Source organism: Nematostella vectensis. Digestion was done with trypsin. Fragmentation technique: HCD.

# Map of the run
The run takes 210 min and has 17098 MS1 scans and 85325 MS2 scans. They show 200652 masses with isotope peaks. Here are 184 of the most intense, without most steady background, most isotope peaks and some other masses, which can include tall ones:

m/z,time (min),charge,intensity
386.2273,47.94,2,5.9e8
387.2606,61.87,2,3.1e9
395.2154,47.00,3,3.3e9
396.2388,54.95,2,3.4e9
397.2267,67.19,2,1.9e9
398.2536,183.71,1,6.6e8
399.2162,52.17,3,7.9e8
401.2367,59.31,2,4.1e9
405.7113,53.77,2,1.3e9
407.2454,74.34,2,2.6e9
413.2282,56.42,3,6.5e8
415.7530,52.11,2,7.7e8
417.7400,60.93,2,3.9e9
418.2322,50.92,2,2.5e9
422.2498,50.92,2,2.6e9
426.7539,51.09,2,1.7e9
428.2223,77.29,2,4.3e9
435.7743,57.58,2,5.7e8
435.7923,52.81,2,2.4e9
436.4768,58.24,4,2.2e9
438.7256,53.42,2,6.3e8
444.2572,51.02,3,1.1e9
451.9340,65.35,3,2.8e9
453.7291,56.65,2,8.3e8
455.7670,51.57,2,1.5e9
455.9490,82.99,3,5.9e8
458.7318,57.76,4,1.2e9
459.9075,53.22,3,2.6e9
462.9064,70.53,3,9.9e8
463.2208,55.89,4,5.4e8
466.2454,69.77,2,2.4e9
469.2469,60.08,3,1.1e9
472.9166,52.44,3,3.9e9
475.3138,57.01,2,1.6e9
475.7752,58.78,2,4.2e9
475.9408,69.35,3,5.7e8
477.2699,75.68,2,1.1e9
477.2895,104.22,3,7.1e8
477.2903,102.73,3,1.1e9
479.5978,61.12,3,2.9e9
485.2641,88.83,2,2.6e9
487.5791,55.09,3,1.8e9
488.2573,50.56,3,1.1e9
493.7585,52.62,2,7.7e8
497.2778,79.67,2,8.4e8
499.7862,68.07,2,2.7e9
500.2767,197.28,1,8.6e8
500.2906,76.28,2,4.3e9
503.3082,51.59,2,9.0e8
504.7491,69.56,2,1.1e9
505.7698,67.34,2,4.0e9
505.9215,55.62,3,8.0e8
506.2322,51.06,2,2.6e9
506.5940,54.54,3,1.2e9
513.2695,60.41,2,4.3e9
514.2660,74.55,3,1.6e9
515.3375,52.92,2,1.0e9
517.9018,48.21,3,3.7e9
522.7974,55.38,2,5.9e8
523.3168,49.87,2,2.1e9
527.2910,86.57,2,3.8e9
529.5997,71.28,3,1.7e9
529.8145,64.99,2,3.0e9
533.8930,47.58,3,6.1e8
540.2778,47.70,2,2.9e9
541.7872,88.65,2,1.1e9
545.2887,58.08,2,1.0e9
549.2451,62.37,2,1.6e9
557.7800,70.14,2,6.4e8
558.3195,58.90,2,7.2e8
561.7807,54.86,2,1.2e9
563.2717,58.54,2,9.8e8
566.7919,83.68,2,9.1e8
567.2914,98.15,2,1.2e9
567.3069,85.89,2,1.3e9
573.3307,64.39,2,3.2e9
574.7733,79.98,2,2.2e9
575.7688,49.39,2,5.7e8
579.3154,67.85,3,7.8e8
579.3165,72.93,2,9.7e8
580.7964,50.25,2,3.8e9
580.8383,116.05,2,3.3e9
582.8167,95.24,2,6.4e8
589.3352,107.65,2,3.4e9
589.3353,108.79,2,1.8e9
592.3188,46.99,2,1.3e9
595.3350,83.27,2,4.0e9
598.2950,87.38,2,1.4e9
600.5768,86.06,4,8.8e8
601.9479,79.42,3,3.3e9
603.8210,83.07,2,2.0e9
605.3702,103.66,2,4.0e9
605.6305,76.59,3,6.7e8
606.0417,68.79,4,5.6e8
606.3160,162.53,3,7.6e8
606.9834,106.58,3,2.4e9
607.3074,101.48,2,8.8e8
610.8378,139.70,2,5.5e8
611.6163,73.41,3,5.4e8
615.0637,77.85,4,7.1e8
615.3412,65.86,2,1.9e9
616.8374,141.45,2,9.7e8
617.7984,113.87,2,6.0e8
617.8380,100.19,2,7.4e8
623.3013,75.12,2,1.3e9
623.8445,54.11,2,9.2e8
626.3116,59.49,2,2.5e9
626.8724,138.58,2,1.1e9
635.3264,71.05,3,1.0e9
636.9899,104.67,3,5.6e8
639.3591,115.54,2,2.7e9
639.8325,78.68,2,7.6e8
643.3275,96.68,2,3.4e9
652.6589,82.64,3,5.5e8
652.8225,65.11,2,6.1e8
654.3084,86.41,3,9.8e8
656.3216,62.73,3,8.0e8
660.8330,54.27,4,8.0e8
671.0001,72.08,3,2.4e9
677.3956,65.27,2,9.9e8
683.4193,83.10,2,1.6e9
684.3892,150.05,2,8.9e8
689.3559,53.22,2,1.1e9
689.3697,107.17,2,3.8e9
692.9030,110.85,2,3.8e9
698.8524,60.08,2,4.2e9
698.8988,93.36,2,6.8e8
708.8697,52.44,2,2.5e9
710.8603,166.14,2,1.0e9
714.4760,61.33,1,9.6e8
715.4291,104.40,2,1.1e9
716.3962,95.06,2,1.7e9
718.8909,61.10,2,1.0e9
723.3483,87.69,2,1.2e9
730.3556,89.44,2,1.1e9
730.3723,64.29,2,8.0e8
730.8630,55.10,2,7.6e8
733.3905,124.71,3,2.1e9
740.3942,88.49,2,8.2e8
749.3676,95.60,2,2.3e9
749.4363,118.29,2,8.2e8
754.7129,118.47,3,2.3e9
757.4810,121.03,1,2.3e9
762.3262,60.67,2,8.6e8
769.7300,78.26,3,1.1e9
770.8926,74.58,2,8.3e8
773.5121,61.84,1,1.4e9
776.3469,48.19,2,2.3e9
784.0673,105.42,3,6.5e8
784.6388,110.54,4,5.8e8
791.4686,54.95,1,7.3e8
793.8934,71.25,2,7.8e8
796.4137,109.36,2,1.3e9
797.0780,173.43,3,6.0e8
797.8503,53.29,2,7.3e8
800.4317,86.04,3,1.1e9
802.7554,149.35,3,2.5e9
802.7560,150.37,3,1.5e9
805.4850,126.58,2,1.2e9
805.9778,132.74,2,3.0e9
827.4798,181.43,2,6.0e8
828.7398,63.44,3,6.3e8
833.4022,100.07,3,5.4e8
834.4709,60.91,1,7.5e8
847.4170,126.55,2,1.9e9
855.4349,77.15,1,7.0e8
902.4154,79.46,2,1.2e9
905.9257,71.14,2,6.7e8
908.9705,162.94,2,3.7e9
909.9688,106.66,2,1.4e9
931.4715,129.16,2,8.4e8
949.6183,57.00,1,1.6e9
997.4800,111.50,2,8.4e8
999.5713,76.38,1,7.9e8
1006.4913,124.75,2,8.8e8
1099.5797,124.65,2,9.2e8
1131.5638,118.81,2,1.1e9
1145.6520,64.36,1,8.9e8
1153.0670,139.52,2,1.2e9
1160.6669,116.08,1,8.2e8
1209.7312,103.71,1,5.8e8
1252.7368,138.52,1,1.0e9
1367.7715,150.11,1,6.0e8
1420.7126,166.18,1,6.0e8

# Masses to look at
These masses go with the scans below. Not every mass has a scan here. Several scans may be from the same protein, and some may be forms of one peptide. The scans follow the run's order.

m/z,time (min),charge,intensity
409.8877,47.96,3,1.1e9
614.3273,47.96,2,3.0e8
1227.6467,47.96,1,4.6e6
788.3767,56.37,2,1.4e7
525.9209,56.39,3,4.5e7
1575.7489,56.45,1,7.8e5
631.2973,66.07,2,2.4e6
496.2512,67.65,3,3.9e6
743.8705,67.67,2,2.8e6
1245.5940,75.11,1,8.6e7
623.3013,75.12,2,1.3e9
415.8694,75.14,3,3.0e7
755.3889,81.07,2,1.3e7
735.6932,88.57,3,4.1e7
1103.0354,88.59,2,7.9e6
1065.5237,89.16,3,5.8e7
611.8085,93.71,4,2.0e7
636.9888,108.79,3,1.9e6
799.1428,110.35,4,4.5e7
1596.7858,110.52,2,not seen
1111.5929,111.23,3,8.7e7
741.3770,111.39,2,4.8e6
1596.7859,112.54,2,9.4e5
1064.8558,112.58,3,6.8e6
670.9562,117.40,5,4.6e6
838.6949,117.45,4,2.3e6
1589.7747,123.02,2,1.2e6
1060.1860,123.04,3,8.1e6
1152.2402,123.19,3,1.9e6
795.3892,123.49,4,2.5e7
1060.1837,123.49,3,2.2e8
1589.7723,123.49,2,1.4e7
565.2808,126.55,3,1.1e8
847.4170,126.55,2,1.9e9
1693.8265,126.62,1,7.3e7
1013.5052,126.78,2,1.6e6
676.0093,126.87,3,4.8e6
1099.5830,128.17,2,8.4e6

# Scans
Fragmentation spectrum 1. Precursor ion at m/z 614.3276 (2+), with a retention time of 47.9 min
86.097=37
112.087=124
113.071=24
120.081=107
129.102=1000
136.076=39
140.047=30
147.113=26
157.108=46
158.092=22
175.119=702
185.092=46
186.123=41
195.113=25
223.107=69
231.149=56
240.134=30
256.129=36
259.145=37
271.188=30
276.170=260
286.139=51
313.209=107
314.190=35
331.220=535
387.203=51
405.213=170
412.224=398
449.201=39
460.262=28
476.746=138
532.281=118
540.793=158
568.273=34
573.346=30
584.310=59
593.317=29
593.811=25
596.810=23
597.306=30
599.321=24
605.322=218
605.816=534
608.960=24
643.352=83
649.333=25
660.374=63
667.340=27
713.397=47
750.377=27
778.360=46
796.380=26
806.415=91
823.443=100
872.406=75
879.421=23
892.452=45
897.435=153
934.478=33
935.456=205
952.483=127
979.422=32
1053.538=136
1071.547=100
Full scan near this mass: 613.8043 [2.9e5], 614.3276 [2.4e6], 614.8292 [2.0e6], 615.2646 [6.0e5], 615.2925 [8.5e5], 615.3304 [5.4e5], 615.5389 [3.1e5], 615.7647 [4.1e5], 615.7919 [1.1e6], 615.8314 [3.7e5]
Peak assignments: 175.119 = y1 | 331.220 = y2 | 605.816 = p-NH3^2 | 412.224 = y6^2 | 276.170 = b2 | 605.322 = p-H2O^2 | 935.456 = y7-NH3 | 405.213 = b3 | 540.793 = y8^2 | 897.435 = b7 | 476.746 = y7^2 | 1053.538 = b8 | 952.483 = y7 | 112.087 = immonium R-NH3 | 532.281 = y8-NH3^2 | 120.081 = immonium F | 313.209 = y2-H2O | 823.443 = y6 | 806.415 = y6-NH3 | 643.352 = y5-NH3 | 660.374 = y5 | 387.203 = b3-H2O | 157.108 = y1-H2O | 136.076 = immonium Y | 259.145 = b2-NH3 | 86.097 = immonium L/I | 314.190 = y2-NH3 | 568.273 = b4 | 934.478 = y7-H2O | 573.346 = y4 | 460.262 = y3 | 750.377 = b6-H2O | 879.421 = b7-H2O | 158.092 = y1-NH3
Best candidate: FKEYSIERR [very strong]

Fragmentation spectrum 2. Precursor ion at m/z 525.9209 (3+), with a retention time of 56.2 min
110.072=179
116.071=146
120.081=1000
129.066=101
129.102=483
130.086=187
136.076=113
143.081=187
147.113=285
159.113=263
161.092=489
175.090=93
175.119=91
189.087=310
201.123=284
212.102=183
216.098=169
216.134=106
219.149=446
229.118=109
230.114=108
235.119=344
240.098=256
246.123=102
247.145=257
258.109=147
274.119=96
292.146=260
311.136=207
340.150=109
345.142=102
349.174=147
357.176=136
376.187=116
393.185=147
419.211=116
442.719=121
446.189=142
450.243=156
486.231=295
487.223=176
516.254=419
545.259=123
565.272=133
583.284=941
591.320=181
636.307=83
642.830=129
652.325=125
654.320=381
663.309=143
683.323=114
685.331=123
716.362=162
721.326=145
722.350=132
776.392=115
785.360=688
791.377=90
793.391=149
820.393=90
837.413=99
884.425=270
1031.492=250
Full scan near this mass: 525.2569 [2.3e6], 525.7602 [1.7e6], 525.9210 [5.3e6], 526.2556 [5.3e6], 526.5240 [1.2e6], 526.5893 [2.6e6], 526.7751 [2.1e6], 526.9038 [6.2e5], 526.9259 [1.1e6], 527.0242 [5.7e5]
Peak assignments: 120.081 = immonium F | 583.284 = y5 | 785.360 = y7 | 161.092 = a2 | 219.149 = int(VF-CO) | 516.254 = y9^2 | 654.320 = y6 | 235.119 = int(PH) | 189.087 = b2 | 486.231 = y4 | 201.123 = int(EV-CO) | 884.425 = y8 | 292.146 = y5^2 | 247.145 = int(VF) | 240.098 = int(QE-H2O) | 1031.492 = y9 | 110.072 = immonium H | 216.098 = int(SQ) | 450.243 = int(PHSK) | 258.109 = int(QE) | 393.185 = y7^2 | 349.174 = y3 | 446.189 = b4 | 357.176 = int(QEV) | 565.272 = y5-H2O | 685.331 = y12-H2O^2 | 545.259 = b5 | 442.719 = y8^2 | 376.187 = int(EVF) | 229.118 = int(EV) | 230.114 = int(QE-CO) | 216.134 = int(SK) | 345.142 = int(SQE) | 175.090 = y3^2 | 636.307 = y6-H2O
Best candidate: TSQEVFVMAPHSKD [very strong]

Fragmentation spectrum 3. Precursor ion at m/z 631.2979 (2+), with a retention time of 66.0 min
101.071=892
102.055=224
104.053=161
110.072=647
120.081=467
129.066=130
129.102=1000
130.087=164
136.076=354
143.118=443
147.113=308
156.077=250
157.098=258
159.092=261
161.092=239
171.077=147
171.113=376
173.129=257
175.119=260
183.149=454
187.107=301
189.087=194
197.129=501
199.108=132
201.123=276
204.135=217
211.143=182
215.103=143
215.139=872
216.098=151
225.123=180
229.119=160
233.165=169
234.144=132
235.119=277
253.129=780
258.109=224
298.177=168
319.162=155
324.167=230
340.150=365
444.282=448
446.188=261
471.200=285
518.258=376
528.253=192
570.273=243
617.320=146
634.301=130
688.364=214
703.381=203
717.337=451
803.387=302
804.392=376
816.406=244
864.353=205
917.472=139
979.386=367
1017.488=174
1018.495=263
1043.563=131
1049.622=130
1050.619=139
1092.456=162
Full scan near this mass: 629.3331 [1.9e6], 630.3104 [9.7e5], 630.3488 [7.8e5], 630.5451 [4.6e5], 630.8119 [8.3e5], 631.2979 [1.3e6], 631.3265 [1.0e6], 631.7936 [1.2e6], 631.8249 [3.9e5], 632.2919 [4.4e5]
Relative to scan 2, this peptide measures about 314.16 Da lighter. Recurring here: scan 2's b2 and b4. Moved by the same mass: scan 2's y7 to 471.200 (y4 here), y8 to 570.273 (y5 here), y9 to 717.337 (y6 here).
Peak assignments: 101.071 = immonium Q | 253.129 = y2 | 110.072 = immonium H | 120.081 = immonium F | 717.337 = y6 | 471.200 = y4 | 235.119 = y2-H2O | 446.188 = b4 | 156.077 = y1 | 816.406 = y7 | 570.273 = y5 | 161.092 = a2 | 324.167 = y3 | 102.055 = immonium E | 189.087 = b2 | 528.253 = y9-H2O^2 | 104.053 = immonium M | 171.077 = b2-H2O
Best candidate: TSQEVFVM[Oxidation]APH [very strong]

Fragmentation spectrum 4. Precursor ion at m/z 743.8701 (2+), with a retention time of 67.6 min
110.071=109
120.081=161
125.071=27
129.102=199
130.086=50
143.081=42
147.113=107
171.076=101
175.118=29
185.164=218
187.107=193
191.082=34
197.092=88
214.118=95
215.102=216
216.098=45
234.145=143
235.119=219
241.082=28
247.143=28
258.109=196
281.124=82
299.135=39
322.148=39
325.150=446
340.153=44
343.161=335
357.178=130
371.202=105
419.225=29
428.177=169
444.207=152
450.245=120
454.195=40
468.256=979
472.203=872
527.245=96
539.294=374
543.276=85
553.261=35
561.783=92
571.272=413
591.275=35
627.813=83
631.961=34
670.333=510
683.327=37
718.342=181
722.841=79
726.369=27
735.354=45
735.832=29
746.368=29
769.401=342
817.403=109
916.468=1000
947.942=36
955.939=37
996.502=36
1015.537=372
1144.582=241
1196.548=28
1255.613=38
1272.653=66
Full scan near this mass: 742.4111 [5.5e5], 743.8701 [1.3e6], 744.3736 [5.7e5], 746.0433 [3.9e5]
Peak assignments: 916.468 = y8 | 468.256 = y4 | 472.203 = b4 | 670.333 = y6 | 325.150 = b3-H2O | 571.272 = b5 | 539.294 = y5 | 1015.537 = y9 | 769.401 = y7 | 343.161 = b3 | 1144.582 = y10 | 235.119 = int(PH) | 215.102 = b2 | 129.102 = y1-H2O | 258.109 = int(QE) | 187.107 = a2 | 718.342 = b6 | 120.081 = immonium F | 444.207 = a4 | 234.145 = y2 | 357.178 = int(QEV) | 450.245 = y4-H2O | 817.403 = b7 | 110.071 = immonium H | 147.113 = y1 | 371.202 = y3 | 197.092 = b2-H2O | 543.276 = a5 | 627.813 = y11-H2O^2 | 130.086 = y1-NH3 | 735.354 = p-NH3^2 | 216.098 = int(SQ) | 454.195 = b4-H2O | 322.148 = int(PHS) | 1255.613 = y11-NH3 | 553.261 = b5-H2O | 247.143 = int(VF)
Best candidate: [Delta:H(2)C(2)]-TSQEVFVMAPHSK [strong]

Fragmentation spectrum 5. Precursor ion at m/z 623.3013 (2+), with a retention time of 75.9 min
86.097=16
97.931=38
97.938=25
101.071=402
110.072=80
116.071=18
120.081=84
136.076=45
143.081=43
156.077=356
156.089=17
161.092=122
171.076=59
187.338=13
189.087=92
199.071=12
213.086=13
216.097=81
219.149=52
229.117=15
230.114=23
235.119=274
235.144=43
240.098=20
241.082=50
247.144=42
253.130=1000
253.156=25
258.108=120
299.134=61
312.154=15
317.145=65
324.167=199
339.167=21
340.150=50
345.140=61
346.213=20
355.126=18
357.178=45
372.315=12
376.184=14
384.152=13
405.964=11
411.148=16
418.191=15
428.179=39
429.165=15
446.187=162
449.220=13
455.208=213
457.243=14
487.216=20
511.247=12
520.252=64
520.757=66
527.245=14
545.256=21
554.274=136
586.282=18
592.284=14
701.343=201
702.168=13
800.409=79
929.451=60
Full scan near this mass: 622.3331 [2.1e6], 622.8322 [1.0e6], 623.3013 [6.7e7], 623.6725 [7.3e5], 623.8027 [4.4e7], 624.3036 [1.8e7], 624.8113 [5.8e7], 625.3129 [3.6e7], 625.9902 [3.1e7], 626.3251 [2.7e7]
Relative to scan 3, the neutral mass is about 15.99 Da lighter. Recurring here: scan 3's b2, b4, y1, y2 and y3. Moved by the same mass: scan 3's y4 to 455.208, y5 to 554.274, y6 to 701.343, y7 to 800.409.
Peak assignments: 253.130 = y2 | 101.071 = immonium Q | 156.077 = y1 | 235.119 = y2-H2O | 455.208 = y4 | 701.343 = y6 | 324.167 = y3 | 446.187 = b4 | 554.274 = y5 | 161.092 = a2 | 258.108 = int(QE) | 189.087 = b2 | 120.081 = immonium F | 216.097 = int(SQ) | 110.072 = immonium H | 800.409 = y7 | 520.757 = y9-H2O^2 13C | 317.145 = b3 | 520.252 = y9-H2O^2 | 299.134 = b3-H2O | 345.140 = int(SQE) | 929.451 = y8 | 171.076 = b2-H2O | 219.149 = int(VF-CO) | 357.178 = int(QEV) | 247.144 = int(VF) | 428.179 = b4-H2O | 230.114 = int(QE-CO) | 545.256 = b5 | 339.167 = int(QEV-H2O) | 240.098 = int(QE-H2O) | 346.213 = int(VFV) | 229.117 = int(EV) | 429.165 = b4-NH3 | 418.191 = a4 | 527.245 = b5-H2O | 376.184 = int(EVF) | 449.220 = int(FVMA)
Best candidate: TSQEVFVMAPH [very strong]

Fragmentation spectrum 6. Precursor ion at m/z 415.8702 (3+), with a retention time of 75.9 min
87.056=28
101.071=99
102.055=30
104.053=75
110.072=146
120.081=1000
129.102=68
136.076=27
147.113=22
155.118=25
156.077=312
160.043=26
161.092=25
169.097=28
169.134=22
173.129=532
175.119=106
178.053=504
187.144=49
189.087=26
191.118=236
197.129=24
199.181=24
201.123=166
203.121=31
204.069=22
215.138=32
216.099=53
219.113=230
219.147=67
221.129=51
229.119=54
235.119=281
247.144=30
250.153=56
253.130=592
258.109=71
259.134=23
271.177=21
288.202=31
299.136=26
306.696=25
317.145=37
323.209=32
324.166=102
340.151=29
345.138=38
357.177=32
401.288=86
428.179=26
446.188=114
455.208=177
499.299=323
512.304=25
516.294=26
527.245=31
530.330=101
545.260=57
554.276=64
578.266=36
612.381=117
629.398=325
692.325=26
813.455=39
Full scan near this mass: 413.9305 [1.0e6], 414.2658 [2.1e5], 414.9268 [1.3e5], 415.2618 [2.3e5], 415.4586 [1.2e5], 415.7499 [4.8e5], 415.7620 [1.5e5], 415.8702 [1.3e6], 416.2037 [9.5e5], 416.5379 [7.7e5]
The same neutral mass as scan 5, in a different charge state and at about the same time. Recurring here: scan 5's b3, b4, b5, y1, y2, y3, y4 and y5.
Peak assignments: 120.081 = immonium F | 253.130 = y2 | 156.077 = y1 | 235.119 = y2-H2O | 455.208 = y4 | 110.072 = immonium H | 446.188 = b4 | 324.166 = y3 | 101.071 = immonium Q | 104.053 = immonium M | 554.276 = y5 | 545.260 = b5 | 345.138 = int(SQE) | 317.145 = b3 | 357.177 = int(QEV) | 527.245 = b5-H2O | 102.055 = immonium E | 692.325 = b6 | 299.136 = b3-H2O | 428.179 = b4-H2O | 189.087 = b2 | 161.092 = a2
Best candidate: TSQEVFVMAPH [very strong]

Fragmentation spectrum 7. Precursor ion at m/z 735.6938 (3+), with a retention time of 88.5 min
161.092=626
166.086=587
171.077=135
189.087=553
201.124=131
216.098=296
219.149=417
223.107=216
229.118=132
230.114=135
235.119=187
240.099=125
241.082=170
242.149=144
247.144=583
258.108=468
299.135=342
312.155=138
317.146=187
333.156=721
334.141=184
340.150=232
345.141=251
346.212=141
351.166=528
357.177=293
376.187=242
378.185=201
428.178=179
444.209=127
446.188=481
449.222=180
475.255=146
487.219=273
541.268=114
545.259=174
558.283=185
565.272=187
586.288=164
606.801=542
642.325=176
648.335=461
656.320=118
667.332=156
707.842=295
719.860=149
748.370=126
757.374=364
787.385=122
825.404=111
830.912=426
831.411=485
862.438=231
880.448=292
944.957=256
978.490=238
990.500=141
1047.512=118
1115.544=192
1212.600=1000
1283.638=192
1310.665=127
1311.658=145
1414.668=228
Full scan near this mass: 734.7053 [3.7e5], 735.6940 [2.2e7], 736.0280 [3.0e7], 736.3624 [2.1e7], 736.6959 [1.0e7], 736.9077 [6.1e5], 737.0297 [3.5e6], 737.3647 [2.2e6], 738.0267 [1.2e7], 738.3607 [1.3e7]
Relative to scan 2, the neutral mass is about 629.32 Da heavier. The peaks in common include scan 2's b2, b4 and b5. Shifted by that mass, divided by the ion's charge: scan 2's y3 to 978.490 (y9 here), y4 to 1115.544 (y10 here), y5 to 1212.600 (y11 here), y5^2 to 606.801 (y11^2 here), y6 to 1283.638 (y12 here).
Peak assignments: 1212.600 = y11 | 333.156 = y3-H2O | 161.092 = a2 | 166.086 = y1 | 247.144 = int(VF) | 189.087 = b2 | 606.801 = y11^2 | 351.166 = y3 | 831.411 = y15^2 13C | 446.188 = b4 | 258.108 = int(QE) | 648.335 = y6 | 830.912 = y15^2 | 219.149 = int(VF-CO) | 757.374 = y14^2 | 299.135 = b3-H2O | 216.098 = int(SQ) | 707.842 = y13^2 | 357.177 = int(QEV) | 880.448 = y16^2 | 944.957 = y17^2 | 345.141 = int(SQE) | 376.187 = int(EVF) | 978.490 = y9 | 1414.668 = y13 | 223.107 = y2 | 378.185 = int(FVM) | 1283.638 = y12 | 1115.544 = y10 | 317.146 = b3 | 235.119 = int(PH) | 565.272 = int(PHSKD) | 558.283 = y10^2 | 334.141 = y3-NH3 | 449.222 = int(FVMA) | 428.178 = b4-H2O | 642.325 = y12^2 | 545.259 = b5 | 475.255 = int(EVFV) | 242.149 = int(IQ) | 346.212 = int(VFV) | 230.114 = int(QE-CO) | 171.077 = b2-H2O | 229.118 = int(EV) | 201.124 = int(SI) | 444.209 = int(SQEV) | 748.370 = y14-H2O^2 | 240.099 = int(QE-H2O)
Best candidate: TSQEVFVMAPHSKDPSIQGF [very strong]

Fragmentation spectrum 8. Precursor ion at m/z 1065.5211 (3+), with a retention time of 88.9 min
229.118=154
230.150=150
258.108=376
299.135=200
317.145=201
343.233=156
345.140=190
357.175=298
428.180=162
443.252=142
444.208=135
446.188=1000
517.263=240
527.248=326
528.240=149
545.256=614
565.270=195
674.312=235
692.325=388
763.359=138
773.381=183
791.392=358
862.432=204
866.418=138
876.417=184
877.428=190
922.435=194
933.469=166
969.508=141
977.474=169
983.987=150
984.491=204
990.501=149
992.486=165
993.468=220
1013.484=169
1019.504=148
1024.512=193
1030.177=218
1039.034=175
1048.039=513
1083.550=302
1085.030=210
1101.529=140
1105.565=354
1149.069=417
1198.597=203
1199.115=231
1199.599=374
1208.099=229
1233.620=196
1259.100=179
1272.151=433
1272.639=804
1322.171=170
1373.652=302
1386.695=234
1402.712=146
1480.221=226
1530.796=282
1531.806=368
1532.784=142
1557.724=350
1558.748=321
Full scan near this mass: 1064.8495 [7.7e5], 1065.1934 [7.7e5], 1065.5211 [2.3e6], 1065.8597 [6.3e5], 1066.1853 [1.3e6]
Peak assignments: none
Best candidate: not identified

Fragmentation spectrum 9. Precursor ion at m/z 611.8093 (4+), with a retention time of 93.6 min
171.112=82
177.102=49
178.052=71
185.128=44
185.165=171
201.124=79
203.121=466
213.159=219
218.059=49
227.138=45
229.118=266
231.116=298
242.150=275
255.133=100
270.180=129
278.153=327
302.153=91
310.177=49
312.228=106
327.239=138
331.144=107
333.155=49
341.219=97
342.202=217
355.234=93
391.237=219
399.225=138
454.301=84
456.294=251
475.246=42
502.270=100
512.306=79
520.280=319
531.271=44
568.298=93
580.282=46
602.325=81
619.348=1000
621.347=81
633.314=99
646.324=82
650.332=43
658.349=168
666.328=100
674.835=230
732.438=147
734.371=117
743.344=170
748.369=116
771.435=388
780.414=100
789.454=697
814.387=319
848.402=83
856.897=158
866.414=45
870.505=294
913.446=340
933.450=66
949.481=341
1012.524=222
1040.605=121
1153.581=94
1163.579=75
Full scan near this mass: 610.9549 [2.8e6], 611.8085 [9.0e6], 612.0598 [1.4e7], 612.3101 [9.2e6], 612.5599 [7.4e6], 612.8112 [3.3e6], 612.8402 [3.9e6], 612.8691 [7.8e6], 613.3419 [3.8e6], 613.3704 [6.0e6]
Peak assignments: 619.348 = y5 | 789.454 = y7 | 203.121 = a2 | 771.435 = y7-H2O | 949.481 = y8 | 913.446 = b17^2 | 278.153 = y2 | 520.280 = y4 | 231.116 = b2 | 242.150 = int(IQ) | 229.118 = int(VE) | 674.835 = b13^2 | 213.159 = int(IV) | 391.237 = y3 | 342.202 = int(IVE) | 185.165 = int(IV-CO) | 856.897 = b16^2 | 732.438 = y6 | 399.225 = int(GIVE) | 270.180 = int(GIV) | 734.371 = b7-NH3 | 748.369 = b14^2 | 331.144 = int(C[Carbamidomethyl]GI) | 502.270 = y4-H2O | 666.328 = b13-NH3^2 | 1153.581 = y10 | 302.153 = b3 | 848.402 = b8-H2O | 646.324 = b12^2 | 171.112 = int(GI) | 602.325 = y5-NH3 | 201.124 = int(SI) | 1163.579 = b11 | 218.059 = int(C[Carbamidomethyl]G) | 310.177 = y5^2 | 333.155 = int(QGF) | 866.414 = b8 | 475.246 = y8^2
Best candidate: VMAPHSKDPSIQGFC[Carbamidomethyl]GIVEIMK [very strong]

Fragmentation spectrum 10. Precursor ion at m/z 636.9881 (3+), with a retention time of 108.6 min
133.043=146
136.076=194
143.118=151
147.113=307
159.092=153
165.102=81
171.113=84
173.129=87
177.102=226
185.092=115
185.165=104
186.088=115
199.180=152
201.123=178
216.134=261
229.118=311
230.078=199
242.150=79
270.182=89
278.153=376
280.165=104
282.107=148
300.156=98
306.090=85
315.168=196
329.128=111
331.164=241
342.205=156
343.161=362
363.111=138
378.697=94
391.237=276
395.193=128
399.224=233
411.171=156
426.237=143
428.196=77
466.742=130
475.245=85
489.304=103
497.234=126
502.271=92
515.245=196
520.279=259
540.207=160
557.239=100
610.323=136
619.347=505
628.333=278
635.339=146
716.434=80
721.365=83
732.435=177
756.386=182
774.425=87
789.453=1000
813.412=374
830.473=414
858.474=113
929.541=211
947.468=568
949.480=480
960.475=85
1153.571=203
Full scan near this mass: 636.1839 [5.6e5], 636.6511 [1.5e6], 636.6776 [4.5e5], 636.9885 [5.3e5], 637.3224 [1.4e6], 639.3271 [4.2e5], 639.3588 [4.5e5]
Against scan 9, the neutral mass is about 535.27 Da lighter. Shared peaks include scan 9's y3, y4, y5, y6, y7, y8, y8^2 and y10. Moved by the same mass, divided by the ion's charge: that scan's b12^2 to 378.697 (b7^2 here).
Peak assignments: 789.453 = y7 | 619.347 = y5 | 949.480 = y8 | 278.153 = y2 | 813.412 = b8 | 229.118 = int(VE) | 147.113 = y1 | 628.333 = b6 | 391.237 = y3 | 216.134 = b2 | 520.279 = y4 | 331.164 = b3 | 399.224 = int(GIVE) | 1153.571 = y10 | 515.245 = b5 | 756.386 = b7 | 201.123 = int(SI) | 732.435 = y6 | 143.118 = int(GI-CO) | 133.043 = immonium C(cam) | 426.237 = int(PSIQ) | 610.323 = b6-H2O | 497.234 = b5-H2O | 186.088 = int(QG) | 185.092 = int(PS) | 378.697 = b7^2 | 502.271 = y4-H2O | 270.182 = int(GIV) | 173.129 = int(SI-CO) | 960.475 = b9 | 475.245 = y8^2 | 171.113 = int(GI) | 242.150 = int(IQ)
Best candidate: SKDPSIQGFC[Carbamidomethyl]GIVEIMK [very strong]

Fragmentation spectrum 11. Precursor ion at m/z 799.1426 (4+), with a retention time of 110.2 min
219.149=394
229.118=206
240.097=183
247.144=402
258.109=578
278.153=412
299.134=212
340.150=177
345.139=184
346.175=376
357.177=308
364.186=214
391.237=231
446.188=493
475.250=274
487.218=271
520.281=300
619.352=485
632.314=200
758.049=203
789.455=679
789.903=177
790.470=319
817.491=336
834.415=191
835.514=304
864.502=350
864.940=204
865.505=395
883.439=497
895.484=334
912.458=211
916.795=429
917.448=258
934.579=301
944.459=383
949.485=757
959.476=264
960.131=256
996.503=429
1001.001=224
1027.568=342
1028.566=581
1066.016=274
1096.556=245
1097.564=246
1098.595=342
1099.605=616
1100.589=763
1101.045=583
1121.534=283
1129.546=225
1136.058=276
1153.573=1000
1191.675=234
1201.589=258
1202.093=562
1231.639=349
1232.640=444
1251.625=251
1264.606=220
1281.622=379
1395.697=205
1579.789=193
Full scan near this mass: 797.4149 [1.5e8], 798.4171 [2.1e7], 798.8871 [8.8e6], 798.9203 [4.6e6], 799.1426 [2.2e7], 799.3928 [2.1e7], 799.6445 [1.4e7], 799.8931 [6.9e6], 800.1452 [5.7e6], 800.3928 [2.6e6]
Relative to scan 9, the neutral mass is about 749.33 Da heavier. Recurring here: that scan's y2, y3, y4, y5, y7, y8, y8^2 and y10.
Peak assignments: 1153.573 = y10 | 949.485 = y8 | 789.455 = y7 | 1101.045 = y19^2 | 1202.093 = y21^2 | 446.188 = b4 | 619.352 = y5 | 916.795 = y24^3 | 278.153 = y2 | 1281.622 = y11 | 357.177 = int(QEV) | 520.281 = y4 | 475.250 = y8^2 | 1251.625 = y22^2 | 1097.564 = y9 13C | 1096.556 = y9 | 391.237 = y3 | 1264.606 = y11-NH3 | 299.134 = b3-H2O | 758.049 = y20^3 | 632.314 = y11-H2O^2 | 345.139 = int(SQE) | 789.903 = y14^2
Best candidate: TSQEVFVMAPHSK[Carboxymethyl]DPSIQGFC[Carbamidomethyl]GIVEIMK [moderate]

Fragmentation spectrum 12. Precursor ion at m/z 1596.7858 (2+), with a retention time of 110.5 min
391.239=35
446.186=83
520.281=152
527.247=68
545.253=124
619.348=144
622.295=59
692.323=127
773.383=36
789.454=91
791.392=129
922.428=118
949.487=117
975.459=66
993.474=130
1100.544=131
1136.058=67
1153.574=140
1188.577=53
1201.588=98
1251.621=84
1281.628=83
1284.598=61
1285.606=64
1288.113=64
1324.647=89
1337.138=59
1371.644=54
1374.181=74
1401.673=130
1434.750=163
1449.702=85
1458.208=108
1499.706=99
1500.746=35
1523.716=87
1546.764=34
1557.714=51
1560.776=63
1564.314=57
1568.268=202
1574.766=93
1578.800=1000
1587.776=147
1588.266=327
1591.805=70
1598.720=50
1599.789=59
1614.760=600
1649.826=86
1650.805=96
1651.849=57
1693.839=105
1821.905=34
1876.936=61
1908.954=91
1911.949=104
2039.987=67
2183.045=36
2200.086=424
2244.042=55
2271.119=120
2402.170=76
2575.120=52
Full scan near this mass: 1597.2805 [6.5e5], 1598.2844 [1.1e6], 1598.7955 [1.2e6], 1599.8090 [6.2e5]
Against scan 9, this peptide measures about 748.35 Da heavier. Shared peaks include scan 9's y3, y4, y5, y7, y8 and y10. Shifted by that mass: scan 9's b8 to 1614.760 (b14 here), b11 to 1911.949 (b17 here).
Peak assignments: 1578.800 = y14 | 1614.760 = b14 | 2200.086 = y19 | 1588.266 = p-NH3^2 | 520.281 = y4 | 1587.776 = p-H2O^2 | 619.348 = y5 | 1153.574 = y10 | 1100.544 = y19^2 | 993.474 = b9 | 1401.673 = b25^2 | 791.392 = b7 | 692.323 = b6 | 545.253 = b5 | 2271.119 = y20 | 922.428 = b8 | 949.487 = y8 | 1458.208 = b26^2 | 1693.839 = y15 | 1911.949 = b17 | 1499.706 = b13 | 1201.588 = y21^2 | 1908.954 = y17 | 789.454 = y7 | 1324.647 = y23^2 | 1523.716 = b27^2 | 1449.702 = b26-NH3^2 | 1281.628 = y11 | 446.186 = b4 | 2402.170 = y21 | 1374.181 = y24^2 | 527.247 = b5-H2O | 2039.987 = b18 | 1136.058 = y20^2 | 975.459 = b9-H2O | 1285.606 = b11 13C | 1560.776 = y14-H2O | 1284.598 = b11 | 622.295 = int(PH[Carbamidomethyl]SKD) | 1337.138 = b24^2 | 2244.042 = b20 | 1371.644 = b12 | 773.383 = b7-H2O | 2183.045 = y19-NH3 | 391.239 = y3 | 1821.905 = y16
Best candidate: TSQEVFVMAPH[Carbamidomethyl]SKDPSIQGFC[Carbamidomethyl]GIVEIMK [moderate]

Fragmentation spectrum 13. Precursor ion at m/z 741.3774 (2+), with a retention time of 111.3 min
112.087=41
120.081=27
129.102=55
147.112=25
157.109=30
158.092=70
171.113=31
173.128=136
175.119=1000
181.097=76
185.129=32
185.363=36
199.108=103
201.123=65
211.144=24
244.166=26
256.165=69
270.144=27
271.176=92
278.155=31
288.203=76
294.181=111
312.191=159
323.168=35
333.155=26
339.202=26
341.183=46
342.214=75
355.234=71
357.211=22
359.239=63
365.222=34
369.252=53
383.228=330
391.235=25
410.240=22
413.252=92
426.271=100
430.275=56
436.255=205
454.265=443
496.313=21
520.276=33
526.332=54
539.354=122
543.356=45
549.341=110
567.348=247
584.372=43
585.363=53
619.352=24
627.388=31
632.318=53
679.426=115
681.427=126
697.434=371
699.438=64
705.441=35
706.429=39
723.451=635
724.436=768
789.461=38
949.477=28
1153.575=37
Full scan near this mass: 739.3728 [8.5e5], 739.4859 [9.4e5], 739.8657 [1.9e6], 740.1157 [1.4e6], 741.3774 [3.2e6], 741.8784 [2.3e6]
Against scan 10, this peptide measures about 427.20 Da lighter. Shared peaks include scan 10's y1, y2, y3, y4, y5, y7, y8 and y10.
Peak assignments: 173.128 = a2 | 201.123 = b2 | 129.102 = y1-H2O | 632.318 = y11-H2O^2 | 789.461 = y7 | 1153.575 = y10 | 520.276 = y4 | 278.155 = y2 | 949.477 = y8 | 120.081 = immonium F | 147.112 = y1 | 391.235 = y3 | 619.352 = y5
Best candidate: SIQGFC[Carbamidomethyl]GIVEIMK [strong]

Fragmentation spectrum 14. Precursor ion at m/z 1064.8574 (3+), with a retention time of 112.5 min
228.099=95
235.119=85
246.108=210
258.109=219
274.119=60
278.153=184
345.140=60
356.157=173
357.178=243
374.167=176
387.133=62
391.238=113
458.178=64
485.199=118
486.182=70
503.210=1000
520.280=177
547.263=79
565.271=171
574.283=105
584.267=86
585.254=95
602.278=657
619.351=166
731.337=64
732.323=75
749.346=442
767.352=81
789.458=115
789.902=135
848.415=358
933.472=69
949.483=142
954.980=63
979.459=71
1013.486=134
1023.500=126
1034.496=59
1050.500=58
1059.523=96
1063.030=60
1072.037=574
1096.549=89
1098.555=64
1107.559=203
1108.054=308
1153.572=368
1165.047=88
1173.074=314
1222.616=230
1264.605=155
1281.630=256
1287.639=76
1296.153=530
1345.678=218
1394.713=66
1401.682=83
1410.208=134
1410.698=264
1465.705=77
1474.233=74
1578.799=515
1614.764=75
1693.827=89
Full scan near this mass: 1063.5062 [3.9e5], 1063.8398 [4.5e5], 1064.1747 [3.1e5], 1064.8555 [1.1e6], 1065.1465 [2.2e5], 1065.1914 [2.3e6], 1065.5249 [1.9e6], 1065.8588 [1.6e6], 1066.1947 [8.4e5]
Relative to scan 9, the neutral mass is about 748.34 Da heavier. Shared peaks include that scan's y2, y3, y4, y5, y7, y8 and y10. Shifted by that mass: scan 9's b2 to 979.459 (b8 here), b3 to 1050.500 (b9 here), b8 to 1614.764 (b14 here).
Peak assignments: 503.210 = b4 | 602.278 = b5 | 1072.037 = y19^2 | 1296.153 = y23^2 | 1578.799 = y14 | 749.346 = b6 | 1153.572 = y10 | 848.415 = b7 | 1173.074 = y21^2 | 1108.054 = y20^2 13C | 1410.698 = y25^2 13C | 1281.630 = y11 | 357.178 = int(QEV) | 1222.616 = y22^2 | 258.109 = int(QE) | 1345.678 = y24^2 | 246.108 = b2 | 1107.559 = y20^2 | 278.153 = y2 | 520.280 = y4 | 374.167 = b3 | 356.157 = b3-H2O | 565.271 = int(PHSKD) | 619.351 = y5 | 1264.605 = y11-NH3 | 949.483 = y8 | 789.902 = y14^2 | 1410.208 = y25^2 | 1023.500 = y18^2 | 485.199 = b4-H2O | 789.458 = y7 | 391.238 = y3 | 574.283 = a5 | 228.099 = b2-H2O | 585.254 = b5-NH3 | 1693.827 = y15 | 1096.549 = y9 | 584.267 = b5-H2O | 235.119 = int(PH) | 1401.682 = b25^2 | 1465.705 = y26-NH3^2 | 1287.639 = y23-NH3^2 | 732.323 = b6-NH3 | 1614.764 = b14 | 1474.233 = y26^2 | 979.459 = b8 | 486.182 = b4-NH3 | 1394.713 = y12 | 1098.555 = y20-H2O^2 | 731.337 = b6-H2O | 954.980 = y17^2 | 1063.030 = y19-H2O^2 | 345.140 = int(SQE) | 1050.500 = b9
Best candidate: [Carbamidomethyl]-TSQEVFVMAPHSKDPSIQGFC[Carbamidomethyl]GIVEIMK [moderate]

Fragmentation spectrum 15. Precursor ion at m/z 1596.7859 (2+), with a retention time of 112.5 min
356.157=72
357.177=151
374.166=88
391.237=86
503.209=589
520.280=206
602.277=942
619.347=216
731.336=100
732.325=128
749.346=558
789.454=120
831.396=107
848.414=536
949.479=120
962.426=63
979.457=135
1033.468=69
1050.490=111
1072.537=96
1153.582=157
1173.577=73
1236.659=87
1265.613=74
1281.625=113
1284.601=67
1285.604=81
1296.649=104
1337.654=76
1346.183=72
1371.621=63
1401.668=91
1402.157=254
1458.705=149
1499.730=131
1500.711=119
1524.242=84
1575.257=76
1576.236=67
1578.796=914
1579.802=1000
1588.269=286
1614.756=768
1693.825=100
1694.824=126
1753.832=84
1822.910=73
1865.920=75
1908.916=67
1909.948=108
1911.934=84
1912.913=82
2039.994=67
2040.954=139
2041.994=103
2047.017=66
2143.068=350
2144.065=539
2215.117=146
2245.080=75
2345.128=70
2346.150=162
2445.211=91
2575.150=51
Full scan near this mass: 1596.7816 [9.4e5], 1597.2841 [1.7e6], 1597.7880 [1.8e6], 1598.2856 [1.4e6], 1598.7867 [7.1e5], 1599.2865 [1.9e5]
Against scan 9, this peptide measures about 748.35 Da heavier. Shared peaks include scan 9's y3, y4, y5, y7, y8 and y10. Shifted by that mass: scan 9's b2 to 979.457 (b8 here), b3 to 1050.490 (b9 here), b8 to 1614.756 (b14 here), b11 to 1911.934 (b17 here).
Peak assignments: 1579.802 = y14 13C | 602.277 = b5 | 1578.796 = y14 | 1614.756 = b14 | 503.209 = b4 | 749.346 = b6 | 2144.065 = y19 13C | 848.414 = b7 | 2143.068 = y19 | 1588.269 = p-NH3^2 | 619.347 = y5 | 520.280 = y4 | 2346.150 = y21 13C | 1153.582 = y10 | 357.177 = int(QEV) | 979.457 = b8 | 1499.730 = b13 | 732.325 = b6-NH3 | 1694.824 = y15 13C | 949.479 = y8 | 789.454 = y7 | 1281.625 = y11 | 1050.490 = b9 | 731.336 = b6-H2O | 1693.825 = y15 | 1401.668 = b25^2 | 374.166 = b3 | 391.237 = y3 | 1911.934 = b17 | 1285.604 = b11 13C | 356.157 = b3-H2O | 2345.128 = y21 | 1033.468 = b9-NH3 | 2039.994 = b18 | 1284.601 = b11 | 962.426 = b8-NH3
Best candidate: [Carbamidomethyl]-TSQEVFVMAPHSKDPSIQGFC[Carbamidomethyl]GIVEIMK [moderate]

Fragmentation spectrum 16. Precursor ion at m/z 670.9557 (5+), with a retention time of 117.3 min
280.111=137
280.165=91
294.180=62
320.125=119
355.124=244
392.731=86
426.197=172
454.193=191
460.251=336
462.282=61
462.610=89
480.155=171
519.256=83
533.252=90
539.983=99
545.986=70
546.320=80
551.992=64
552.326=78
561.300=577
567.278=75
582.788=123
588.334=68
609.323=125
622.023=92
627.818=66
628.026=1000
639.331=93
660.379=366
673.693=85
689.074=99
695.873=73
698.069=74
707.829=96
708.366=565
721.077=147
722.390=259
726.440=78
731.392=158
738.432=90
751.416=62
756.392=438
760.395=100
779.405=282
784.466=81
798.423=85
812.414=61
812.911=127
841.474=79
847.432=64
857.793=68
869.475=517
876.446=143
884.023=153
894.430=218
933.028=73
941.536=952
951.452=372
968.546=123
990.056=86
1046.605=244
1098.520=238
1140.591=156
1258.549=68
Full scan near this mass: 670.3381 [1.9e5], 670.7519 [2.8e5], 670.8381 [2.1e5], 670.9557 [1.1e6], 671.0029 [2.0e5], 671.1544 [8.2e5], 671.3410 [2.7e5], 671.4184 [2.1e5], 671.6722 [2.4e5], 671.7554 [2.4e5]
Peak assignments: 628.026 = b16^3 | 941.536 = b16^2 | 561.300 = y5 | 708.366 = y6 | 951.452 = y9 | 660.379 = b17^3 | 460.251 = y4 | 779.405 = y7 | 722.390 = b6 | 1046.605 = b18^2 | 1098.520 = y10 | 894.430 = y8 | 480.155 = int(C[Carbamidomethyl]FGD) | 884.023 = b15^2 | 320.125 = int(FGD) | 990.056 = b17^2 | 552.326 = b14^3 13C | 698.069 = b18^3 | 933.028 = b16-NH3^2 | 857.793 = b22^3 | 1258.549 = y11 | 551.992 = b14^3 | 751.416 = b19^3
Best candidate: RHISLDIPRLHLTTIDPIC[Carbamidomethyl]FGDAFTGVER via the M+1 peak [very strong]

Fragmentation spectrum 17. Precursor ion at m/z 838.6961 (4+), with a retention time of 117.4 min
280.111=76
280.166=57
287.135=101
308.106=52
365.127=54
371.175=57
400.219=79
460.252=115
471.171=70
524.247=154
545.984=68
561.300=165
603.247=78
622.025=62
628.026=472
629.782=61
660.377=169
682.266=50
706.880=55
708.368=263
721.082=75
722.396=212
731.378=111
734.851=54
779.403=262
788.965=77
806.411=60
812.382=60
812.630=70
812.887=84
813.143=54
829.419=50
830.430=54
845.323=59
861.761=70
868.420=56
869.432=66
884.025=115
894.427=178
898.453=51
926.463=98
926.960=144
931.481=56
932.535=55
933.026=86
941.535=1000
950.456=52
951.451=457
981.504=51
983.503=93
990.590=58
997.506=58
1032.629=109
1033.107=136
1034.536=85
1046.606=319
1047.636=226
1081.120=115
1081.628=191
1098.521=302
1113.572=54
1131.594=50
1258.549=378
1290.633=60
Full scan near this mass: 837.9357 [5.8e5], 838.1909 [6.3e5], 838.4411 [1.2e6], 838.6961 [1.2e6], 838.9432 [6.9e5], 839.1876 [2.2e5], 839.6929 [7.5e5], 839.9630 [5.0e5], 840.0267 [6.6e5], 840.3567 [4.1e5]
Peak assignments: 941.535 = b16^2 | 628.026 = b16^3 | 951.451 = y9 | 1258.549 = y11 | 1046.606 = b18^2 | 1098.521 = y10 | 708.368 = y6 | 779.403 = y7 | 722.396 = b6 | 894.427 = y8 | 660.377 = b17^3 | 561.300 = y5 | 460.252 = y4 | 884.025 = b15^2 | 287.135 = y2-NH3 | 933.026 = b16-NH3^2 | 280.111 = int(C[Carbamidomethyl]F-CO) | 629.782 = y11^2 | 371.175 = int(PIC[Carbamidomethyl]) | 932.535 = b8 | 734.851 = y13^2 | 365.127 = int(C[Carbamidomethyl]FG) | 308.106 = int(C[Carbamidomethyl]F)
Best candidate: RHISLDIPRLHLTTIDPIC[Carbamidomethyl]FGDAFTGVER via the M+2 peak [strong]

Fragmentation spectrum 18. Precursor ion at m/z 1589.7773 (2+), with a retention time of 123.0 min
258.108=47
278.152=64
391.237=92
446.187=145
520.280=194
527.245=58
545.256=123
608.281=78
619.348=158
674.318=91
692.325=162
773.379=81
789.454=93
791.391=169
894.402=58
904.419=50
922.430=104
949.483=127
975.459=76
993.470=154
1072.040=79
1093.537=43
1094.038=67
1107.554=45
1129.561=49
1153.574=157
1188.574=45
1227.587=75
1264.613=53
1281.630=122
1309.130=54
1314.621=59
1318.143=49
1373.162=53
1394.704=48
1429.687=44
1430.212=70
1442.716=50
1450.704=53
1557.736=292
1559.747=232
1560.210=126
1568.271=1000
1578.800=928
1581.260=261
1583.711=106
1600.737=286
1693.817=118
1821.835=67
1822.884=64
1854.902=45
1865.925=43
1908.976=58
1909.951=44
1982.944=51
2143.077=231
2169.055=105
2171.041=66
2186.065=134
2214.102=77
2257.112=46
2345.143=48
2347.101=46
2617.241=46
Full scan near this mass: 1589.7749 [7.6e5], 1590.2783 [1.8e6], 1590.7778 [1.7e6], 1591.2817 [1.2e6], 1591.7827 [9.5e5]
Relative to scan 9, the neutral mass is about 734.33 Da heavier. Shared peaks include that scan's y2, y3, y4, y5, y7, y8 and y10. Shifted by that mass: that scan's b8 to 1600.737 (b14 here).
Peak assignments: 1578.800 = y14 | 1600.737 = b14 | 1581.260 = p-NH3^2 | 520.280 = y4 | 791.391 = b7 | 692.325 = b6 | 619.348 = y5 | 1153.574 = y10 | 993.470 = b9 | 446.187 = b4 | 2186.065 = y19 | 949.483 = y8 | 545.256 = b5 | 1281.630 = y11 | 1693.817 = y15 | 1583.711 = b14-NH3 | 2169.055 = y19-NH3 | 922.430 = b8 | 789.454 = y7 | 391.237 = y3 | 674.318 = b6-H2O | 773.379 = b7-H2O | 608.281 = int(PHSK[Carbamyl]D) | 975.459 = b9-H2O | 1227.587 = b11 | 1094.038 = y19^2 13C | 278.152 = y2 | 1314.621 = b12 | 527.245 = b5-H2O | 1309.130 = y23-NH3^2 | 1264.613 = y11-NH3 | 904.419 = b8-H2O | 1394.704 = y12 | 258.108 = int(QE) | 2617.241 = y23-NH3 | 2257.112 = y20 | 1093.537 = y19^2
Best candidate: TSQEVFVMAPHSK[Carbamyl]DPSIQGFC[Carbamidomethyl]GIVEIMK [strong]

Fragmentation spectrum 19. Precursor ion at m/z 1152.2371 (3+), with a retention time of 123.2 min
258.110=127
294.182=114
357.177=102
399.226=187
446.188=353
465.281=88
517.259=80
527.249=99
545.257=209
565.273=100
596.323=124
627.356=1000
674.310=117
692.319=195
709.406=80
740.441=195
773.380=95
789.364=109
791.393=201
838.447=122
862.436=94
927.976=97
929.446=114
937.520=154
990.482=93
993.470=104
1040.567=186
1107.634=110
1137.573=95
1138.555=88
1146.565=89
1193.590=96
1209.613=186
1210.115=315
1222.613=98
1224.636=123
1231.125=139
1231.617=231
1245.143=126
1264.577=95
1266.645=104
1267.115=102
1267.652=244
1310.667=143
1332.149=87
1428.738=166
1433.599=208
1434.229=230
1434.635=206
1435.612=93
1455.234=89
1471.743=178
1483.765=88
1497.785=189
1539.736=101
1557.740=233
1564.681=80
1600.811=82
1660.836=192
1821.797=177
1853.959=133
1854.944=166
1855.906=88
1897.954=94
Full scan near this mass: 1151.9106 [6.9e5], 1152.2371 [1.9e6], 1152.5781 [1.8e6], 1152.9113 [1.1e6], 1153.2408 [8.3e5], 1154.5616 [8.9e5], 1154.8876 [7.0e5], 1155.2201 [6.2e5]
Peak assignments: 446.188 = b4 | 1557.740 = b14 | 1231.617 = y21^2 | 545.257 = b5 | 791.393 = b7 | 692.319 = b6 | 399.226 = int(GIVE) | 674.310 = b6-H2O | 294.182 = y2 | 993.470 = b9 | 1267.115 = y22^2 | 357.177 = int(QEV) | 1539.736 = b14-H2O | 565.273 = int(PHSKD) | 527.249 = b5-H2O | 1222.613 = y21-H2O^2 | 773.380 = b7-H2O | 1897.954 = y16 | 1146.565 = p-NH3^3 | 1600.811 = y13 | 517.259 = a5
Best candidate: TSQEVFVMAPHSKDPSIQGFC[Carbamidomethyl]GIVEIM[Oxidation]K[Formyl]FK [very weak]; alternatively TSQEVFVMAPHSKDPS[Formyl]IQGFC[Carbamidomethyl]GIVEIM[Oxidation]KFK [very weak]
Localization is not certain.

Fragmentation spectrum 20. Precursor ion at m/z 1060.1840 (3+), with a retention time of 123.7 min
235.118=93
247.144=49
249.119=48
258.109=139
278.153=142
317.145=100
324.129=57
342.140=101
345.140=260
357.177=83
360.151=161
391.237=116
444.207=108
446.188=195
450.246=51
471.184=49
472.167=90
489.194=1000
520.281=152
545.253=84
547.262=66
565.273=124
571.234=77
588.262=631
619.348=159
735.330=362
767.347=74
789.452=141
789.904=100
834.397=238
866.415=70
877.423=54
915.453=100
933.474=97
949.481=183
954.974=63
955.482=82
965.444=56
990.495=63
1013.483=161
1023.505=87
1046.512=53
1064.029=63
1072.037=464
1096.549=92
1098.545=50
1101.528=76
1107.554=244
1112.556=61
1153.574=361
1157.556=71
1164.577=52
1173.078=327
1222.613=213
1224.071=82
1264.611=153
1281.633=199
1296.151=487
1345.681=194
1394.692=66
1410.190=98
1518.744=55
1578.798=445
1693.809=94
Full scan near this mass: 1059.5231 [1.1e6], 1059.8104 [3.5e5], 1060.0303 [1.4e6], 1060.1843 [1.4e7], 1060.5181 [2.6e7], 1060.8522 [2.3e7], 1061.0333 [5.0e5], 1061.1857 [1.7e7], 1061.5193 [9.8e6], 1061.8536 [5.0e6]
The same neutral mass as scan 18, in a different charge state. A modification may sit on another residue here, which would move the fragments between the two sites. Shared peaks include that scan's y4, y5, y7, y8, y10, y11, y14 and y15.
Peak assignments: 489.194 = b4 | 588.262 = b5 | 1296.151 = y23^2 | 1072.037 = y19^2 | 1578.798 = y14 | 735.330 = b6 | 1153.574 = y10 | 1173.078 = y21^2 | 345.140 = int(SQE) | 1107.554 = y20^2 | 834.397 = b7 | 1222.613 = y22^2 | 1281.633 = y11 | 1345.681 = y24^2 | 949.481 = y8 | 360.151 = b3 | 1013.483 = b18^2 | 619.348 = y5 | 1264.611 = y11-NH3 | 520.281 = y4 | 278.153 = y2 | 789.452 = y7 | 258.109 = int(QE) | 565.273 = int(PHSKD) | 391.237 = y3 | 444.207 = int(SQEV) | 342.140 = b3-H2O | 789.904 = y14^2 | 1410.190 = y25^2 | 1693.809 = y15 | 235.118 = int(PH) | 1096.549 = y9 | 472.167 = b4-NH3 | 1023.505 = y18^2 | 357.177 = int(QEV) | 955.482 = y17^2 13C | 1224.071 = b22^2 | 571.234 = b5-NH3 | 954.974 = y17^2 | 965.444 = b8 | 1164.577 = y21-NH3^2 | 450.246 = int(PHSK) | 1098.545 = y20-H2O^2 | 471.184 = b4-H2O | 247.144 = int(VF)
Best candidate: [Carbamyl]-TSQEVFVMAPHSKDPSIQGFC[Carbamidomethyl]GIVEIMK [strong]

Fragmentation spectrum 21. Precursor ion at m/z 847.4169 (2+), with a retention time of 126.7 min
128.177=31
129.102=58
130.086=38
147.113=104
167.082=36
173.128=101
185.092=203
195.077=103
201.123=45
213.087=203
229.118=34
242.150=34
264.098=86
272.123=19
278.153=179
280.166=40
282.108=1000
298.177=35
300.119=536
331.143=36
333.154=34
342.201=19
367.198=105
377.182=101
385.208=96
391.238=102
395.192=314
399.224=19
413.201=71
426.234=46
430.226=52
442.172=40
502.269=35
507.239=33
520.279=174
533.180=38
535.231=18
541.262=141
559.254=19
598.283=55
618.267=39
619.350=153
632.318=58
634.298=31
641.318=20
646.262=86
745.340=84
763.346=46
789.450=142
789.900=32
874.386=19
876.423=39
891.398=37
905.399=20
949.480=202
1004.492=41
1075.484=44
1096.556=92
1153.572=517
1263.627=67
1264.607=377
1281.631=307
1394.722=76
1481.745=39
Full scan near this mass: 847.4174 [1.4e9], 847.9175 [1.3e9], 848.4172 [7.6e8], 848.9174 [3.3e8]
Relative to scan 13, this peptide measures about 212.08 Da heavier. Recurring here: scan 13's y1, y2, y3, y4, y5, y7, y8 and y10. Shifted by that mass: that scan's b2 to 413.201 (b4 here).
Peak assignments: 282.108 = b3-H2O | 300.119 = b3 | 1153.572 = y10 | 1264.607 = y11-NH3 | 395.192 = b4-H2O | 1281.631 = y11 | 213.087 = b2 | 185.092 = a2 | 949.480 = y8 | 278.153 = y2 | 520.279 = y4 | 619.350 = y5 | 789.450 = y7 | 541.262 = b5 | 147.113 = y1 | 195.077 = b2-H2O | 391.238 = y3 | 173.128 = int(SI-CO) | 385.208 = a4 | 1096.556 = y9 | 745.340 = b7 | 1394.722 = y12 | 413.201 = b4 | 1263.627 = y11-H2O | 129.102 = y1-H2O | 632.318 = y11-H2O^2 | 598.283 = b6 | 426.234 = int(PSIQ) | 201.123 = int(SI) | 1075.484 = b10 | 280.166 = int(PSI-H2O) | 1481.745 = y13 | 130.086 = y1-NH3 | 331.143 = int(C[Carbamidomethyl]GI) | 298.177 = int(PSI) | 502.269 = y4-H2O | 229.118 = int(VE) | 333.154 = int(QGF) | 242.150 = int(IQ) | 789.900 = y14^2 | 641.318 = y11^2 | 272.123 = a3 | 342.201 = int(IVE) | 399.224 = int(GIVE)
Best candidate: DPSIQGFC[Carbamidomethyl]GIVEIMK [very strong]

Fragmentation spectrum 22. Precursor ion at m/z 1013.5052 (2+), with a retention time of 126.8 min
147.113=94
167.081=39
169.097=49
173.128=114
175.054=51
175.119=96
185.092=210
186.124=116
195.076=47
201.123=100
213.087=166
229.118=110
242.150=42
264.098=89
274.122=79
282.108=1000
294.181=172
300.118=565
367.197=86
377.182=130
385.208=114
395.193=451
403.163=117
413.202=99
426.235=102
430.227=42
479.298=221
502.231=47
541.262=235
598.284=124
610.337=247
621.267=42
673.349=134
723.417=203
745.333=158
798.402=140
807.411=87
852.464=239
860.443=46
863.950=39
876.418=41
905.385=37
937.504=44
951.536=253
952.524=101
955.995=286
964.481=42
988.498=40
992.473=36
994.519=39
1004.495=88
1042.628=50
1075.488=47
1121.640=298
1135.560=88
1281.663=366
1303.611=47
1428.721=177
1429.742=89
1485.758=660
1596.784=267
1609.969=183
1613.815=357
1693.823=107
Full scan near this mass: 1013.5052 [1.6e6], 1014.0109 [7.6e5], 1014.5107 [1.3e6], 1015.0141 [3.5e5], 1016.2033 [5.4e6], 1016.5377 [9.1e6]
Compared with scan 21, the neutral mass is about 332.18 Da heavier. Shared peaks include that scan's b2, b3, b4, b5, b6, b10 and y1. Moved by the same mass: scan 21's y2 to 610.337 (y4 here), y3 to 723.417 (y5 here), y4 to 852.464 (y6 here), y5 to 951.536 (y7 here), y7 to 1121.640 (y9 here).
Peak assignments: 282.108 = b3-H2O | 1485.758 = y12 | 300.118 = b3 | 395.193 = b4-H2O | 1281.663 = y10 | 1613.815 = y13 | 1121.640 = y9 | 955.995 = y16^2 | 1596.784 = y13-NH3 | 951.536 = y7 | 610.337 = y4 | 852.464 = y6 | 541.262 = b5 | 479.298 = y3 | 185.092 = a2 | 723.417 = y5 | 1428.721 = y11 | 294.181 = y2 | 213.087 = b2 | 798.402 = y13-H2O^2 | 598.284 = b6 | 385.208 = a4 | 173.128 = int(SI-CO) | 229.118 = int(VE) | 426.235 = int(PSIQ) | 201.123 = int(SI) | 413.202 = b4 | 147.113 = y1 | 1004.495 = p-H2O^2 | 807.411 = y13^2 | 195.076 = b2-H2O | 1303.611 = b12 | 1075.488 = b10 | 242.150 = int(IQ) | 863.950 = y14^2 | 905.385 = b8
Best candidate: DPSIQGFC[Carbamidomethyl]GIVEIMK[Carbamidomethyl]FK [strong]

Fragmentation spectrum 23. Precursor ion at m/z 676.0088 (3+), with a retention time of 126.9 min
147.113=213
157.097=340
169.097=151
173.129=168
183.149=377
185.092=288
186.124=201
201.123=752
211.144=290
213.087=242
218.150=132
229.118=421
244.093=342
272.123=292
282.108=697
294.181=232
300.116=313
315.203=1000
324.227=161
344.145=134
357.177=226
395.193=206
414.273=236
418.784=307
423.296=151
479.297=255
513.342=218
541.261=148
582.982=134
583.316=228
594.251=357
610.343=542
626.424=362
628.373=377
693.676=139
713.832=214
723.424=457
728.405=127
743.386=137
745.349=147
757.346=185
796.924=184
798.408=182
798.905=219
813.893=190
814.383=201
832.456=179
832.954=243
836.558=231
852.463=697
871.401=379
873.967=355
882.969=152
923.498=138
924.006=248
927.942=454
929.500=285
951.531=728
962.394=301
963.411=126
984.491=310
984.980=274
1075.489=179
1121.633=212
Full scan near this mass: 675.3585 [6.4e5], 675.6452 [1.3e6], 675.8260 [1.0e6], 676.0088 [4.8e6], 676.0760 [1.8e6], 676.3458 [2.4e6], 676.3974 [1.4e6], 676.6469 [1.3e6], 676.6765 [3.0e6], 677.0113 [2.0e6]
Same neutral mass as scan 22, in a different charge state and at about the same time. Recurring here: scan 22's y1, y2, y3, y4, y5, y6, y7 and y9.
Peak assignments: 951.531 = y7 | 282.108 = b3-H2O | 852.463 = y6 | 610.343 = y4 | 723.424 = y5 | 300.116 = b3 | 962.394 = b9 | 272.123 = a3 | 185.092 = a2 | 479.297 = y3 | 213.087 = b2 | 294.181 = y2 | 798.905 = y13-NH3^2 | 147.113 = y1 | 1121.633 = y9 | 395.193 = b4-H2O | 798.408 = y13-H2O^2 | 1075.489 = b10 | 541.261 = b5 | 745.349 = b7 | 743.386 = y12^2
Best candidate: DPSIQGFC[Carbamidomethyl]GIVEIMK[Carbamidomethyl]FK [strong]

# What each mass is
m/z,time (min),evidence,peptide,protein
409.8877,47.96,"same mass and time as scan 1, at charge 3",FKEYSIERR,Vitellogenin (A7S177)
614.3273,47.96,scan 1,FKEYSIERR,Vitellogenin (A7S177)
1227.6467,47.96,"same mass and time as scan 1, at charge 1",FKEYSIERR,Vitellogenin (A7S177)
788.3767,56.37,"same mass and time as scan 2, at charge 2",TSQEVFVMAPHSKD,Vitellogenin (A7S177)
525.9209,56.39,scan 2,TSQEVFVMAPHSKD,Vitellogenin (A7S177)
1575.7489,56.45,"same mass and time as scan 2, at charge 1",TSQEVFVMAPHSKD,Vitellogenin (A7S177)
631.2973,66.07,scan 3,TSQEVFVM[Oxidation]APH,Vitellogenin (A7S177)
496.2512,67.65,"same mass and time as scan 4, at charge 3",[Delta:H(2)C(2)]-TSQEVFVMAPHSK,Vitellogenin (A7S177)
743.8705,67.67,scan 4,[Delta:H(2)C(2)]-TSQEVFVMAPHSK,Vitellogenin (A7S177)
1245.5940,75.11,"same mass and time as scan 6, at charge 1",TSQEVFVMAPH,Vitellogenin (A7S177)
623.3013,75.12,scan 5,TSQEVFVMAPH,Vitellogenin (A7S177)
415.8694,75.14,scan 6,TSQEVFVMAPH,Vitellogenin (A7S177)
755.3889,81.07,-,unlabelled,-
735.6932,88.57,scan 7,TSQEVFVMAPHSKDPSIQGF,Vitellogenin (A7S177)
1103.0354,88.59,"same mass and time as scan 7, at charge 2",TSQEVFVMAPHSKDPSIQGF,Vitellogenin (A7S177)
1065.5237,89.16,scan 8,unlabelled,-
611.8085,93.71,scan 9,VMAPHSKDPSIQGFC[Carbamidomethyl]GIVEIMK,Vitellogenin (A7S177)
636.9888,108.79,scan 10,SKDPSIQGFC[Carbamidomethyl]GIVEIMK,Vitellogenin (A7S177)
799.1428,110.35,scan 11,TSQEVFVMAPHSK[Carboxymethyl]DPSIQGFC[Carbamidomethyl]GIVEIMK (uncertain),"Vitellogenin (A7S177), if the peptide is right"
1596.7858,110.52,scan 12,TSQEVFVMAPH[Carbamidomethyl]SKDPSIQGFC[Carbamidomethyl]GIVEIMK (uncertain),"Vitellogenin (A7S177), if the peptide is right"
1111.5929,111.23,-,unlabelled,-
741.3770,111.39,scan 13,SIQGFC[Carbamidomethyl]GIVEIMK,Vitellogenin (A7S177)
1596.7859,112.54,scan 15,[Carbamidomethyl]-TSQEVFVMAPHSKDPSIQGFC[Carbamidomethyl]GIVEIMK (uncertain),"Vitellogenin (A7S177), if the peptide is right"
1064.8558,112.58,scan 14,[Carbamidomethyl]-TSQEVFVMAPHSKDPSIQGFC[Carbamidomethyl]GIVEIMK (uncertain),"Vitellogenin (A7S177), if the peptide is right"
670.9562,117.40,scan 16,RHISLDIPRLHLTTIDPIC[Carbamidomethyl]FGDAFTGVER via the M+1 peak,Vitellogenin (A7S177)
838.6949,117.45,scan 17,RHISLDIPRLHLTTIDPIC[Carbamidomethyl]FGDAFTGVER via the M+2 peak,Vitellogenin (A7S177)
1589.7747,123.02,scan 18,TSQEVFVMAPHSK[Carbamyl]DPSIQGFC[Carbamidomethyl]GIVEIMK,Vitellogenin (A7S177)
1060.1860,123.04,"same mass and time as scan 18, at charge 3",TSQEVFVMAPHSK[Carbamyl]DPSIQGFC[Carbamidomethyl]GIVEIMK,Vitellogenin (A7S177)
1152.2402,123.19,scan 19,TSQEVFVMAPHSKDPSIQGFC[Carbamidomethyl]GIVEIM[Oxidation]K[Formyl]FK (only a guess),"Vitellogenin (A7S177), if the peptide is right"
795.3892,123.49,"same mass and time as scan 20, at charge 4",[Carbamyl]-TSQEVFVMAPHSKDPSIQGFC[Carbamidomethyl]GIVEIMK,Vitellogenin (A7S177)
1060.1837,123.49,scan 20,[Carbamyl]-TSQEVFVMAPHSKDPSIQGFC[Carbamidomethyl]GIVEIMK,Vitellogenin (A7S177)
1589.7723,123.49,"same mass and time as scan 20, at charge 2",[Carbamyl]-TSQEVFVMAPHSKDPSIQGFC[Carbamidomethyl]GIVEIMK,Vitellogenin (A7S177)
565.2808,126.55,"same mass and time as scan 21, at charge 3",DPSIQGFC[Carbamidomethyl]GIVEIMK,Vitellogenin (A7S177)
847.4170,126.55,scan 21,DPSIQGFC[Carbamidomethyl]GIVEIMK,Vitellogenin (A7S177)
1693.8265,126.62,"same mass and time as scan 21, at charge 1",DPSIQGFC[Carbamidomethyl]GIVEIMK,Vitellogenin (A7S177)
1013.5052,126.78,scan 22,DPSIQGFC[Carbamidomethyl]GIVEIMK[Carbamidomethyl]FK,Vitellogenin (A7S177)
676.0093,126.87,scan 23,DPSIQGFC[Carbamidomethyl]GIVEIMK[Carbamidomethyl]FK,Vitellogenin (A7S177)
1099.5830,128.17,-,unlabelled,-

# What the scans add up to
- Scans 1, 2, 3, 4, 5, 6, 7, 9, 10, 13, 16, 17, 18, 20, 21, 22 and 23: 12 peptides of Vitellogenin (NEMVEDRAFT_v1g205229, A7S177). These scans cover residues 1014-1078 of its 1488 residues. Scans 11, 12, 14, 15 and 19 may belong here too.